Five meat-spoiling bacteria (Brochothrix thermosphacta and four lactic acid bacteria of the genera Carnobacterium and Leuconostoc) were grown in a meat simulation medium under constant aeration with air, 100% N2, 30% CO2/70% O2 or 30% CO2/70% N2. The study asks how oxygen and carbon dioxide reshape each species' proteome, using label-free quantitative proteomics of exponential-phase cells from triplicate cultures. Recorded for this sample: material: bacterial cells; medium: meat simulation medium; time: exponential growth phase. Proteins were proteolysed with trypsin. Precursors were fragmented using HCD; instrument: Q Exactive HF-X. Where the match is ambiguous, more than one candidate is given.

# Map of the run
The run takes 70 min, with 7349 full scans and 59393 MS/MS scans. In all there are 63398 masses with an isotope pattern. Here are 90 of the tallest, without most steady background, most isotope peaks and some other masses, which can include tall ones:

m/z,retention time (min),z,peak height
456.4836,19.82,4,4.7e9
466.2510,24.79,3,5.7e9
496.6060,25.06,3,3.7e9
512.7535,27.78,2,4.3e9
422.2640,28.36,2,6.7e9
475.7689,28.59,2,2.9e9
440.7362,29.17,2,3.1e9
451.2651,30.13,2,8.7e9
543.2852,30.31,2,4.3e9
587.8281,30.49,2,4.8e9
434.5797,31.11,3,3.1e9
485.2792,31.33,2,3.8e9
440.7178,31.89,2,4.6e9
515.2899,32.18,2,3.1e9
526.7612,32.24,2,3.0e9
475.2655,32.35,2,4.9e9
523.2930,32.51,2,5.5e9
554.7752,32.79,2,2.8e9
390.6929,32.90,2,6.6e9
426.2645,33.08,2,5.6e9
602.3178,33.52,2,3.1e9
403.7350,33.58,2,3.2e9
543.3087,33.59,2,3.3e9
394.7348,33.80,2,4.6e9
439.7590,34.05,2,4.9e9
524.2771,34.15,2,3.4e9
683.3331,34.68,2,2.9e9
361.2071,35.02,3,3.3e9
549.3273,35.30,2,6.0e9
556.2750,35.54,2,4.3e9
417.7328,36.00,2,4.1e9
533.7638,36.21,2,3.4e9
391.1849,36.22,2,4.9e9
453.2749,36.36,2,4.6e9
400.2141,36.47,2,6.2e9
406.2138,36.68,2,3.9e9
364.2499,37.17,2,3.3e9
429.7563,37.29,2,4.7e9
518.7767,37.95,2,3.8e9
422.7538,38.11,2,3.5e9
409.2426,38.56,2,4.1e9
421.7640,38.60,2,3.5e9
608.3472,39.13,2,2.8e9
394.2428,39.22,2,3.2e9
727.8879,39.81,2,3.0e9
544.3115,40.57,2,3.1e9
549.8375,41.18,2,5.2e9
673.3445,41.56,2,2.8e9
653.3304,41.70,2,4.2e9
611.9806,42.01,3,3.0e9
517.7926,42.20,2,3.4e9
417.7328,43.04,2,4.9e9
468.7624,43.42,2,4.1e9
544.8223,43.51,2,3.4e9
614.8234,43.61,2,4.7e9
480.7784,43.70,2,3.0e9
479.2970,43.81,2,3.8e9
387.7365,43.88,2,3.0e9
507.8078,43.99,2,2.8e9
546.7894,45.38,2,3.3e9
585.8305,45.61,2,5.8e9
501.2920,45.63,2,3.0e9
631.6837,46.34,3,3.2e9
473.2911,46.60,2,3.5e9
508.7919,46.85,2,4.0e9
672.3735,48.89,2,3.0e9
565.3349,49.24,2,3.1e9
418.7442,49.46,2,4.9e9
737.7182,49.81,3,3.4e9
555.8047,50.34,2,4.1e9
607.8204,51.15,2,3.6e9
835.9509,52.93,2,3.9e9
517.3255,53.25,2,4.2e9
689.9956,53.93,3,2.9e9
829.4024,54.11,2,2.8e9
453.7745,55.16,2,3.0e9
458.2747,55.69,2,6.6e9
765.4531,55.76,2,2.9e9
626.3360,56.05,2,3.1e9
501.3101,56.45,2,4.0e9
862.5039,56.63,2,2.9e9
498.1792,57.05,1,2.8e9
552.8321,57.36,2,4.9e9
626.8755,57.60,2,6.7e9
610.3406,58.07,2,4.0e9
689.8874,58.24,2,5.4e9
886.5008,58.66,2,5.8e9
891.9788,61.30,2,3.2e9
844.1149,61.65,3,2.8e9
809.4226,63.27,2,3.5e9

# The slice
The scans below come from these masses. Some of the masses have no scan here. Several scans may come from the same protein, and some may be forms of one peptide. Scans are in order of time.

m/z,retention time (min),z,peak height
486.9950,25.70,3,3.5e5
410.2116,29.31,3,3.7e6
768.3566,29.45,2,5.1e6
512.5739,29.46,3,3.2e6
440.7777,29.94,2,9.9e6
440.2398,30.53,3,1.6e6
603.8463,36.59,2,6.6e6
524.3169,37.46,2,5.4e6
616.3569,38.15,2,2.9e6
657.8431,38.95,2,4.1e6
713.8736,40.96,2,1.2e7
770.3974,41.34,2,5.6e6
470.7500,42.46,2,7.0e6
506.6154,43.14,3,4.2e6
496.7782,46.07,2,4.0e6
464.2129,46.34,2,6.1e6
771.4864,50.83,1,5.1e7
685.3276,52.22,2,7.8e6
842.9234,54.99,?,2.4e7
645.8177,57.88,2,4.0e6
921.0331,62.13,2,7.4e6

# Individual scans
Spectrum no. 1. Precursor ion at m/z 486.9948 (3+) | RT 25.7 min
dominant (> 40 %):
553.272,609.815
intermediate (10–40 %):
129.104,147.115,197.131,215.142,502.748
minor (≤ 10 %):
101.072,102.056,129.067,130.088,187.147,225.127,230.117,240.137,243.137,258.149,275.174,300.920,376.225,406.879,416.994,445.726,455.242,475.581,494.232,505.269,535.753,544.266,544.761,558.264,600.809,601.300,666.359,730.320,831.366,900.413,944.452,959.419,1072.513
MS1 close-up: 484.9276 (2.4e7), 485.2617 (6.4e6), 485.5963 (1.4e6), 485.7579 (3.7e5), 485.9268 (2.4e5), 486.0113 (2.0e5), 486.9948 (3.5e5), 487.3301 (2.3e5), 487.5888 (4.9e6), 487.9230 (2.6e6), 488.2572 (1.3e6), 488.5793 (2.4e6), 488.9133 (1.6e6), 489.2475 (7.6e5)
ID: no reliable match

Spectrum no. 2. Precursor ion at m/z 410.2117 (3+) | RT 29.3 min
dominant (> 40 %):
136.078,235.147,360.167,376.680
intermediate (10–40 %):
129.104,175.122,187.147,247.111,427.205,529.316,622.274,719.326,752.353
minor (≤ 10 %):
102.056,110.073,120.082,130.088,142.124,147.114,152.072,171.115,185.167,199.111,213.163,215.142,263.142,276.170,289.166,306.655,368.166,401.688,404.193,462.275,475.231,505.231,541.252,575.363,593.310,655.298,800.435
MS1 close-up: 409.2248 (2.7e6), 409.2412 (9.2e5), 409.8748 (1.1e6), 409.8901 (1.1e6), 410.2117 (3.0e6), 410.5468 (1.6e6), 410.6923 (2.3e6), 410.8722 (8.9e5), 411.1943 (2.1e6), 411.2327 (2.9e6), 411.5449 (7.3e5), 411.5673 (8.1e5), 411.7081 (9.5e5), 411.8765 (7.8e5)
ID: YVLTPNNHDR
Assignment confidence: 0.99
Close rivals: none found
From: Transmembrane protein Tmp5 (C122C_0844, A0A9Q3SXV5)
Fragment assignments:
- 110.07: H immonium
- 136.08: Y immonium
- 171.12: internal-TP-CO
- 175.12: y1
- 185.17: internal-VL-CO
- 187.15: internal-LT-CO
- 199.11: internal-TP
- 213.16: internal-VL
- 215.14: internal-LT
- 235.15: a2
- 263.14: b2
- 368.17: y6-NH3++
- 376.68: y6++
- 427.21: y3
- 475.23: y8-NH3++
- 541.25: y4
- 655.30: y5
- 752.35: y6

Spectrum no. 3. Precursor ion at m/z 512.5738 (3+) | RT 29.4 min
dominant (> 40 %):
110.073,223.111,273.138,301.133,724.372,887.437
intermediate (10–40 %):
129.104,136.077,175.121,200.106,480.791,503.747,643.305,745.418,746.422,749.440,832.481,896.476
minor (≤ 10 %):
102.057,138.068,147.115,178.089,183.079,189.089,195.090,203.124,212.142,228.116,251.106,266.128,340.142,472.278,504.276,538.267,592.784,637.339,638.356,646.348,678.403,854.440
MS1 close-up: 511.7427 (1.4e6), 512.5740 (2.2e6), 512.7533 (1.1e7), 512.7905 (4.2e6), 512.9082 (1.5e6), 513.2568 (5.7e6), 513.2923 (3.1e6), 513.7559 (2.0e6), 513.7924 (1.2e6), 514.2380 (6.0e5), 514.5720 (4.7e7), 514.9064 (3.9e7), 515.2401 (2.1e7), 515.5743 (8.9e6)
ID: SYTSENSETDKFK
Assignment confidence: 0.90
Close rivals: none found
From: ABC transporter ATP-binding protein (C122C_1874, A0ABP2AZ66)
Fragment assignments:
- 102.06: E immonium
- 129.10: y1-H2O
- 136.08: Y immonium
- 147.12: y1
- 223.11: a2
- 251.11: b2
- 592.78: y10++
- 638.36: y5
- 643.31: y11++
- 854.44: y7
Probable second peptide in the scan: HYSVYAER [z=2] - y1 175.12, b2 301.13, y4 538.27, y5 637.34, y6 724.37, y7 887.44

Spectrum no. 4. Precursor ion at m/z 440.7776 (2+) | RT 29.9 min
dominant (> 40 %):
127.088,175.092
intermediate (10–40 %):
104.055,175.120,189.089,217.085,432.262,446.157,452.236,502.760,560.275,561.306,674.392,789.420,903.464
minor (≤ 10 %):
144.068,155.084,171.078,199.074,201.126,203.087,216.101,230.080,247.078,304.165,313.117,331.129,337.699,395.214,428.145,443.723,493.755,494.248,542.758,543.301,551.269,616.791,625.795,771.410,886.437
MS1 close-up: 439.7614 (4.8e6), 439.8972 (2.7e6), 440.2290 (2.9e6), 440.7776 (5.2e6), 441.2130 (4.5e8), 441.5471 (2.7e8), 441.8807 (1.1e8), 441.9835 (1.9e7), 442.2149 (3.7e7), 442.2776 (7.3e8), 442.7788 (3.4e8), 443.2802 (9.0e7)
ID: TAIVIAHR
Assignment confidence: 0.60
Close rivals: none found
From: ABC transporter ATP-binding protein (C122C_1874, A0ABP2AZ66), if the peptide is right
Fragment assignments:
- 155.08: b2-H2O
- 175.12: y1
- 432.26: parent-NH3++

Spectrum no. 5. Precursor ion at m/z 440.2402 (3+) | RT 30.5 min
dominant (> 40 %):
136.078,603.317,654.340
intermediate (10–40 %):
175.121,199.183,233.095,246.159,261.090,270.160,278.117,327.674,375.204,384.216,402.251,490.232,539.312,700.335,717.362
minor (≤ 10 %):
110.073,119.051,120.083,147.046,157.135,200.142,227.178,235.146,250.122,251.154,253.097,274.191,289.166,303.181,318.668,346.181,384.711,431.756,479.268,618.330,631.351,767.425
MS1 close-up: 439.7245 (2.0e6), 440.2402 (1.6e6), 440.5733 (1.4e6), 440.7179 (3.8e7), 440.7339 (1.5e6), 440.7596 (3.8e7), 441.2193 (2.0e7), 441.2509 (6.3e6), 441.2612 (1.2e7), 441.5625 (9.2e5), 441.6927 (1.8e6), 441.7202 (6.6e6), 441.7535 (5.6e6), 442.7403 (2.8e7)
ID: ILDHVSDHNIR
Assignment confidence: 0.98
Close rivals: none found
From: Na+/H+ antiporter (C122C_1991, A0ABP2B065)
Fragment assignments:
- 110.07: H immonium
- 175.12: y1
- 199.18: a2
- 227.18: b2
- 270.16: y4++
- 318.67: y5-H2O++
- 327.67: y5++
- 402.25: y3
- 479.27: b4
- 539.31: y4
- 603.32: y10++
- 654.34: y5

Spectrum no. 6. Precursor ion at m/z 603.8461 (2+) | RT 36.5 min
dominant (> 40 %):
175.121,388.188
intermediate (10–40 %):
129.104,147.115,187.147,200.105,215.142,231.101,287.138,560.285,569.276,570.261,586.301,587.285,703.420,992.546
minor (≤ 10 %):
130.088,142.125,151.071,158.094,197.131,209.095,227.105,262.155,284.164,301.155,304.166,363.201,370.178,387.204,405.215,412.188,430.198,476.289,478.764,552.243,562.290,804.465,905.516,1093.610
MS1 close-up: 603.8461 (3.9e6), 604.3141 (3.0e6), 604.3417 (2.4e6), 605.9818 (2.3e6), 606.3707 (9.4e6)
ID: LTSTTVQLTSR
Assignment confidence: 0.99
Close rivals: none found
From: Na+/H+ antiporter (C122C_1991, A0ABP2B065)
Fragment assignments:
- 158.09: y1-NH3
- 175.12: y1
- 187.15: a2
- 197.13: b2-H2O
- 215.14: b2
- 262.16: y2
- 284.16: b3-H2O
- 363.20: y3
- 476.29: y4
- 703.42: y6
- 804.47: y7
- 905.52: y8
- 992.55: y9
- 1093.61: y10

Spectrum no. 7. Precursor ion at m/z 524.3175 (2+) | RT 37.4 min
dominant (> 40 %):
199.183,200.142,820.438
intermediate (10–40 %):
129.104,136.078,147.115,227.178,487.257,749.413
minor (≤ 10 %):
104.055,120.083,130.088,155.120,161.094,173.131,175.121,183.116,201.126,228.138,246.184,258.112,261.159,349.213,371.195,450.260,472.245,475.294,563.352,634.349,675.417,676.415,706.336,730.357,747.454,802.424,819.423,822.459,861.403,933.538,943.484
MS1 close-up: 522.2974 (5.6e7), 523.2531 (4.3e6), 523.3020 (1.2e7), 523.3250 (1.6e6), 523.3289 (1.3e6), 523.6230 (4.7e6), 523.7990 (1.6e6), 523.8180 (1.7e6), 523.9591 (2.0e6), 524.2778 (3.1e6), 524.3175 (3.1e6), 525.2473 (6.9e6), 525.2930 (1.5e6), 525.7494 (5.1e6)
ID: LIAGEITTTK as its M+1 isotope
Assignment confidence: 0.99
Close rivals: none found
From: Transmembrane protein Tmp5 (C122C_0844, A0A9Q3SXV5)
Fragment assignments:
- 129.10: y1-H2O
- 130.09: y1-NH3
- 147.12: y1
- 199.18: a2
- 227.18: b2
- 258.11: internal-AGE
- 349.21: y3
- 371.20: internal-IAGE
- 450.26: y4
- 563.35: y5
- 749.41: y7
- 933.54: y9

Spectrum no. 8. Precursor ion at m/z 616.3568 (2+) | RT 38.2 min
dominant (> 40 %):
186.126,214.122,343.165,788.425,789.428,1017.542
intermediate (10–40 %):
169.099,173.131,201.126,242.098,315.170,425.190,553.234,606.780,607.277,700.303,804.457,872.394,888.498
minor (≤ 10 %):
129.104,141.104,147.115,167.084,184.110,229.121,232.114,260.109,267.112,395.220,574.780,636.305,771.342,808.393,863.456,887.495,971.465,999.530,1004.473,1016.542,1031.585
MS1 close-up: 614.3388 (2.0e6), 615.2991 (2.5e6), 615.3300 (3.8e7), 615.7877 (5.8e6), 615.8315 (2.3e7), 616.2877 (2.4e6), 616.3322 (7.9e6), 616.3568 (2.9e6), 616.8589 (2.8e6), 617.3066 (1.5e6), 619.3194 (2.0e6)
ID: SLNIADETLKK
Assignment confidence: 0.65
Close rivals: none found
From: Transmembrane protein Tmp5 (C122C_0844, A0A9Q3SXV5), if the peptide is right
Fragment assignments:
- 129.10: y1-H2O
- 147.12: y1
- 173.13: a2
- 201.13: b2
- 315.17: b3
- 804.46: y7
- 1031.59: y9
Probable second peptide in the scan: NVEVPTSQLDK [z=2] - b2 214.12, b3 343.17, y7 788.43, y8 887.50, y9 1016.54

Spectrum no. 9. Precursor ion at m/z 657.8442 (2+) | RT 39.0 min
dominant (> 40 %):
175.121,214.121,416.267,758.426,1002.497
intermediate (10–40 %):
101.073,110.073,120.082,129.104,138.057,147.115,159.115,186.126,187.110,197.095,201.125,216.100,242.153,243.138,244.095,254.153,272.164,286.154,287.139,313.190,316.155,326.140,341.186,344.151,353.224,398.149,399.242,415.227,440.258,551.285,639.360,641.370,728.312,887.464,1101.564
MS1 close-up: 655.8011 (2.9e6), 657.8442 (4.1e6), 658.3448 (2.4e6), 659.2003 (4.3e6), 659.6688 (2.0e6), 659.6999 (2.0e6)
ID: not identified

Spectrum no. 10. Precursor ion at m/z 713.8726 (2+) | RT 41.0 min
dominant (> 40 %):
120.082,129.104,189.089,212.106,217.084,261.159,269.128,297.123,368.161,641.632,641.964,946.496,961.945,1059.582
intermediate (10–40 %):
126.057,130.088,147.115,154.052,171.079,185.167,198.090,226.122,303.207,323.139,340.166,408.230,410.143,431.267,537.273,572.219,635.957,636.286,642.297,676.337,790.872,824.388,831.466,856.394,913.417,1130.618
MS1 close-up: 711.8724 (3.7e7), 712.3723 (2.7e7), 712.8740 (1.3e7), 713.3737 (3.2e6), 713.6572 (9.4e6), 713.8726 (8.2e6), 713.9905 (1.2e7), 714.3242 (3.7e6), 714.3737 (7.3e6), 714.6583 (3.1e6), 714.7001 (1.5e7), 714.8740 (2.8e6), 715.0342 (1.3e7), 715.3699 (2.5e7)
ID: unidentified

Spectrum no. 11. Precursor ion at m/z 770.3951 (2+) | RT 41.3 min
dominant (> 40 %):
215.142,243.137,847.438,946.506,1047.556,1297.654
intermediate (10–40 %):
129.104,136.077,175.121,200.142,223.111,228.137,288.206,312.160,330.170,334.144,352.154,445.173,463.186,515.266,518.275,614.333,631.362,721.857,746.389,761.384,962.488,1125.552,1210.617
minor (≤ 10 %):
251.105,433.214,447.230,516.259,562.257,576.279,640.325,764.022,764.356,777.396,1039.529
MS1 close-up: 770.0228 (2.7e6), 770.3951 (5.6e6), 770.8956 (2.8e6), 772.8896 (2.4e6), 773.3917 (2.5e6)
ID: IESYTVTDLNQTR
Assignment confidence: 0.99
Close rivals: none found
From: Na+/H+ antiporter (C122C_1991, A0ABP2B065)
Fragment assignments:
- 136.08: Y immonium
- 175.12: y1
- 200.14: internal-LN-CO
- 215.14: a2
- 223.11: internal-SY-CO
- 228.14: internal-LN
- 243.14: b2
- 251.11: internal-SY
- 312.16: b3-H2O
- 330.17: b3
- 334.14: internal-SYT-H2O
- 352.15: internal-SYT
- 518.28: y4
- 576.28: b5-H2O
- 614.33: y5-NH3
- 631.36: y5
- 640.33: y11-H2O++
- 746.39: y6
- 761.38: parent-H2O++
- 847.44: y7
- 946.51: y8
- 1047.56: y9
- 1210.62: y10
- 1297.65: y11

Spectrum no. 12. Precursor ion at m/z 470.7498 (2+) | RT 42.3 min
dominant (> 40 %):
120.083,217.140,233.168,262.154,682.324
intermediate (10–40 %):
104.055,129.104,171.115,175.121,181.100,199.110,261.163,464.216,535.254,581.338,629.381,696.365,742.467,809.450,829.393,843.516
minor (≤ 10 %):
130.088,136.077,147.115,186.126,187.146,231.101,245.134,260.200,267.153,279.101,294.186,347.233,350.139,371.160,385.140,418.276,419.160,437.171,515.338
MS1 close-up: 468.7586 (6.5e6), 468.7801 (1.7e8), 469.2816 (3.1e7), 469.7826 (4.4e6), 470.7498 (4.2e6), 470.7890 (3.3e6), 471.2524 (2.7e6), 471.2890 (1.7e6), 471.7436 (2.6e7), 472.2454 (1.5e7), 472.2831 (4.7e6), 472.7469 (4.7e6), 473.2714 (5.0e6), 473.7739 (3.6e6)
ID: MIDYASLK
Assignment confidence: 0.99
Close rivals: none found
From: Na+/H+ antiporter (C122C_1991, A0ABP2B065)
Fragment assignments:
- 104.06: M immonium
- 129.10: y1-H2O
- 130.09: y1-NH3
- 136.08: Y immonium
- 147.12: y1
- 217.14: a2
- 245.13: b2
- 260.20: y2
- 347.23: y3
- 350.14: internal-DYA
- 418.28: y4
- 437.17: internal-DYAS
- 581.34: y5
- 696.37: y6
- 809.45: y7
Probable second peptide in the scan: PTINQLVR [z=2] - y1 175.12, b2 199.11, y4 515.34, y5 629.38, y6 742.47, y7 843.52

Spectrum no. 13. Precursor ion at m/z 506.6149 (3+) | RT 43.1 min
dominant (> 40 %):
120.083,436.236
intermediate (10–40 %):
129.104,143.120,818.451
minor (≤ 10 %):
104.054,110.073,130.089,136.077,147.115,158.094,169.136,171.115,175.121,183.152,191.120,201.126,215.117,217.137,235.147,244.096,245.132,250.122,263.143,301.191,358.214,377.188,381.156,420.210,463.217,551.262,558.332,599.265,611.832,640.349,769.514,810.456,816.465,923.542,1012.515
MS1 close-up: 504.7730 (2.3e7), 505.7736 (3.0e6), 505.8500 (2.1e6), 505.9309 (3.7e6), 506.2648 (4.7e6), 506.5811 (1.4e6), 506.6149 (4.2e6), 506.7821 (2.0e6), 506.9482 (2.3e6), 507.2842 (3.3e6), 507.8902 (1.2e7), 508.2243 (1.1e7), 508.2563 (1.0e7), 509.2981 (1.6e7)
ID: VANYFIAVHTTPGK
Assignment confidence: 0.90
Close rivals: none found
From: Transmembrane protein Tmp5 (C122C_0844, A0A9Q3SXV5)
Fragment assignments:
- 110.07: H immonium
- 120.08: F immonium
- 129.10: y1-H2O
- 130.09: y1-NH3
- 136.08: Y immonium
- 143.12: a2
- 147.12: y1
- 171.12: b2
- 301.19: y3
- 640.35: y6
- 810.46: y8
- 923.54: y9

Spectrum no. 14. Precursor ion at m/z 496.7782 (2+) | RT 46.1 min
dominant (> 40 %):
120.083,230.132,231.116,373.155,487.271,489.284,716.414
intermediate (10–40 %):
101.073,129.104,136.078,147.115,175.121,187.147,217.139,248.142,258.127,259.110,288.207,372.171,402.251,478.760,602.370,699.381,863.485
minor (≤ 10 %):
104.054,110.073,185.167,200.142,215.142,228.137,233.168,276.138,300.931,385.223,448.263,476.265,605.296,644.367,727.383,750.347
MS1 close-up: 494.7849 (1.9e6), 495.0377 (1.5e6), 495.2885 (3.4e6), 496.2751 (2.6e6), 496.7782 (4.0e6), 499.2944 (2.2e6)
ID: QFNLSNLR as its M+1 isotope
Assignment confidence: 0.99
Close rivals: none found
From: ABC transporter ATP-binding protein (C122C_1874, A0ABP2AZ66)
Fragment assignments:
- 101.07: a1
- 120.08: F immonium
- 175.12: y1
- 200.14: internal-NL-CO
- 228.14: internal-NL
- 248.14: a2
- 258.13: b2-H2O
- 259.11: b2-NH3
- 276.14: b2
- 288.21: y2
- 372.17: b3-H2O
- 373.16: b3-NH3
- 385.22: y3-NH3
- 402.25: y3
- 487.27: parent-H2O++
- 489.28: y4
- 602.37: y5
- 699.38: y6-NH3
- 716.41: y6
- 863.49: y7

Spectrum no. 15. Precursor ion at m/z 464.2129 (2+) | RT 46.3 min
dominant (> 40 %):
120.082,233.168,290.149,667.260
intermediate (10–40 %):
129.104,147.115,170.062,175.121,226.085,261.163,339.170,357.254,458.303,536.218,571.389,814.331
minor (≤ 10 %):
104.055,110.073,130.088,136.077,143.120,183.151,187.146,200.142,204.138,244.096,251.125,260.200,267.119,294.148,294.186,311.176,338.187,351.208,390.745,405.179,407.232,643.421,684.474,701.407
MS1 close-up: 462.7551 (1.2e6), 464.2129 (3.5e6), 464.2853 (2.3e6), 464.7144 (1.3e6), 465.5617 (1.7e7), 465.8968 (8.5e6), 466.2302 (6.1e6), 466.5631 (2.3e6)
ID: LFMMDDR
Assignment confidence: 0.99
Close rivals: none found
From: Na+/H+ antiporter (C122C_1991, A0ABP2B065)
Fragment assignments:
- 104.06: M immonium
- 120.08: F immonium
- 175.12: y1
- 233.17: a2
- 261.16: b2
- 290.15: y2
- 405.18: y3
- 536.22: y4
- 667.26: y5
- 814.33: y6
Probable second peptide in the scan: ENLLTPLK [z=2] - y1 147.12, b2 244.10, y2 260.20, y3 357.25, y4 458.30, y5 571.39, y6 684.47

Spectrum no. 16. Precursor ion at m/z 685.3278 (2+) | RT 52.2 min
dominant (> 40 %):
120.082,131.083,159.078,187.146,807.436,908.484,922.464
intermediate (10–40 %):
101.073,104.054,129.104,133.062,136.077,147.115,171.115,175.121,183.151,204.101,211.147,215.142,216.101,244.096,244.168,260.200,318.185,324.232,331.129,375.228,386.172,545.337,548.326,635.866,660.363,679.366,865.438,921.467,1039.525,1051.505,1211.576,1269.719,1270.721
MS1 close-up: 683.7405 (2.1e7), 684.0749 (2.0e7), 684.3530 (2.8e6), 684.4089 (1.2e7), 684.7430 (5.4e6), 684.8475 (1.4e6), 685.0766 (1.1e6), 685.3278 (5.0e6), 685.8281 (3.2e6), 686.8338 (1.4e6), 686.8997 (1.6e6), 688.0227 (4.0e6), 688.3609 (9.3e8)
ID: SAGDMTFDGIDIK
Assignment confidence: 0.99
Close rivals: none found
From: ABC transporter ATP-binding protein (C122C_1874, A0ABP2AZ66)
Fragment assignments:
- 104.05: M immonium
- 120.08: F immonium
- 129.10: y1-H2O
- 131.08: a2
- 147.12: y1
- 159.08: b2
- 171.12: internal-GI
- 216.10: b3
- 244.10: internal-AGD
- 260.20: y2
- 331.13: b4
- 375.23: y3
- 545.34: y5
- 660.36: y6
- 807.44: y7
- 908.48: y8
- 1039.53: y9
- 1211.58: y11

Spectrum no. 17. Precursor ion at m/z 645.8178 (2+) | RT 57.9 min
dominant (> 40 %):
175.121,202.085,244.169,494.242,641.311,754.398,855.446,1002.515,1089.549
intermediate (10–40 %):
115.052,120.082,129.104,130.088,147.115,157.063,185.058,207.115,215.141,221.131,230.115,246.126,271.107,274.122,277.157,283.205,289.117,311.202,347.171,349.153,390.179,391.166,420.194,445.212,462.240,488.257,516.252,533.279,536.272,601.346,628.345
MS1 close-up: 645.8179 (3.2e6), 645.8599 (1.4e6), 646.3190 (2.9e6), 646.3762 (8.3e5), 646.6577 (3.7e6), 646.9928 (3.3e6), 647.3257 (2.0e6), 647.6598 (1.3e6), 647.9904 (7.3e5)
ID: SNSFTLFFGDR
Assignment confidence: 0.99
Close rivals: none found
From: Na+/H+ antiporter (C122C_1991, A0ABP2B065)
Fragment assignments:
- 120.08: F immonium
- 175.12: y1
- 185.06: b2-NH3
- 202.09: b2
- 215.14: internal-TL
- 271.11: b3-H2O
- 289.12: b3
- 347.17: y3
- 349.15: internal-NSF
- 494.24: y4
- 536.27: y9-H2O++
- 641.31: y5
- 754.40: y6
- 855.45: y7
- 1002.52: y8
- 1089.55: y9

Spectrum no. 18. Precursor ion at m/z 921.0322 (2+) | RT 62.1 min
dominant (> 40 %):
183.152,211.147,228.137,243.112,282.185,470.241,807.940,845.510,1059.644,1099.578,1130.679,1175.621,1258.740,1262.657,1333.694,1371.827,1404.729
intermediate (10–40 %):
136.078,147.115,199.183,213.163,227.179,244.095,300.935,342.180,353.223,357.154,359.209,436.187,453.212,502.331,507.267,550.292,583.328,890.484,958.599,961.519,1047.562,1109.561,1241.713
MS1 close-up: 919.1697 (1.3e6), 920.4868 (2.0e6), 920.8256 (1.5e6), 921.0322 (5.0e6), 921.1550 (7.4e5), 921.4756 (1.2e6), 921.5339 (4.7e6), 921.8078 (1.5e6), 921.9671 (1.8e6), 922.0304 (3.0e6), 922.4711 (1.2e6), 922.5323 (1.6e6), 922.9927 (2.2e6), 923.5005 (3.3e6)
ID: INNQLQATLTEIELIK
Assignment confidence: 0.99
Close rivals: none found
From: ABC transporter ATP-binding protein (C122C_1874, A0ABP2AZ66)
Fragment assignments:
- 147.12: y1
- 228.14: b2
- 342.18: b3
- 357.15: internal-NNQ
- 453.21: b4-NH3
- 470.24: b4
- 502.33: y4
- 583.33: b5
- 845.51: y7
- 958.60: y8
- 1059.64: y9
- 1130.68: y10
- 1241.71: y11-NH3
- 1258.74: y11
- 1371.83: y12

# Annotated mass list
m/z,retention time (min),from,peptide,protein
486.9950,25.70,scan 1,no label,-
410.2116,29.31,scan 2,YVLTPNNHDR,Transmembrane protein Tmp5 (A0A9Q3SXV5)
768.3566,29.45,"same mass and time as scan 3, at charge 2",SYTSENSETDKFK,ABC transporter ATP-binding protein (A0ABP2AZ66)
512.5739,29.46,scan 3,SYTSENSETDKFK,ABC transporter ATP-binding protein (A0ABP2AZ66)
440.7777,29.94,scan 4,TAIVIAHR (uncertain),"ABC transporter ATP-binding protein (A0ABP2AZ66), if the peptide is right"
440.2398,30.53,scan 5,ILDHVSDHNIR,Na+/H+ antiporter (A0ABP2B065)
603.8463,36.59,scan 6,LTSTTVQLTSR,Na+/H+ antiporter (A0ABP2B065)
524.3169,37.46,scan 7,LIAGEITTTK as its M+1 isotope,Transmembrane protein Tmp5 (A0A9Q3SXV5)
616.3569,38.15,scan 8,SLNIADETLKK (uncertain),"Transmembrane protein Tmp5 (A0A9Q3SXV5), if the peptide is right"
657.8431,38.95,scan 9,no label,-
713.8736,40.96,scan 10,no label,-
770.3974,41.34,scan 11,IESYTVTDLNQTR,Na+/H+ antiporter (A0ABP2B065)
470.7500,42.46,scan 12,MIDYASLK,Na+/H+ antiporter (A0ABP2B065)
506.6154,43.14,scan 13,VANYFIAVHTTPGK,Transmembrane protein Tmp5 (A0A9Q3SXV5)
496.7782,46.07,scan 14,QFNLSNLR as its M+1 isotope,ABC transporter ATP-binding protein (A0ABP2AZ66)
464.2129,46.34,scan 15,LFMMDDR,Na+/H+ antiporter (A0ABP2B065)
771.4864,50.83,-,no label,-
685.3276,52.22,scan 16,SAGDMTFDGIDIK,ABC transporter ATP-binding protein (A0ABP2AZ66)
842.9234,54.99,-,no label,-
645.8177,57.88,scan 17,SNSFTLFFGDR,Na+/H+ antiporter (A0ABP2B065)
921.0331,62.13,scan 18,INNQLQATLTEIELIK,ABC transporter ATP-binding protein (A0ABP2AZ66)

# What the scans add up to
- Scans 2, 7 and 13: 3 peptides of Transmembrane protein Tmp5 (C122C_0844, A0A9Q3SXV5). These scans cover residues 551-560, 777-786 and 815-828 of its 870 residues. Scan 8 may belong here too.
- Scans 3, 14, 16 and 18: 4 peptides of ABC transporter ATP-binding protein (C122C_1874, A0ABP2AZ66). These scans cover residues 192-220 and 388-408 of its 572 residues. Scan 4 may belong here too.
- Scans 5, 6, 11, 12, 15 and 17: 6 peptides of Na+/H+ antiporter (C122C_1991, A0ABP2B065). These scans cover residues 261-271, 343-353, 424-436, 439-457 and 471-477 of its 710 residues.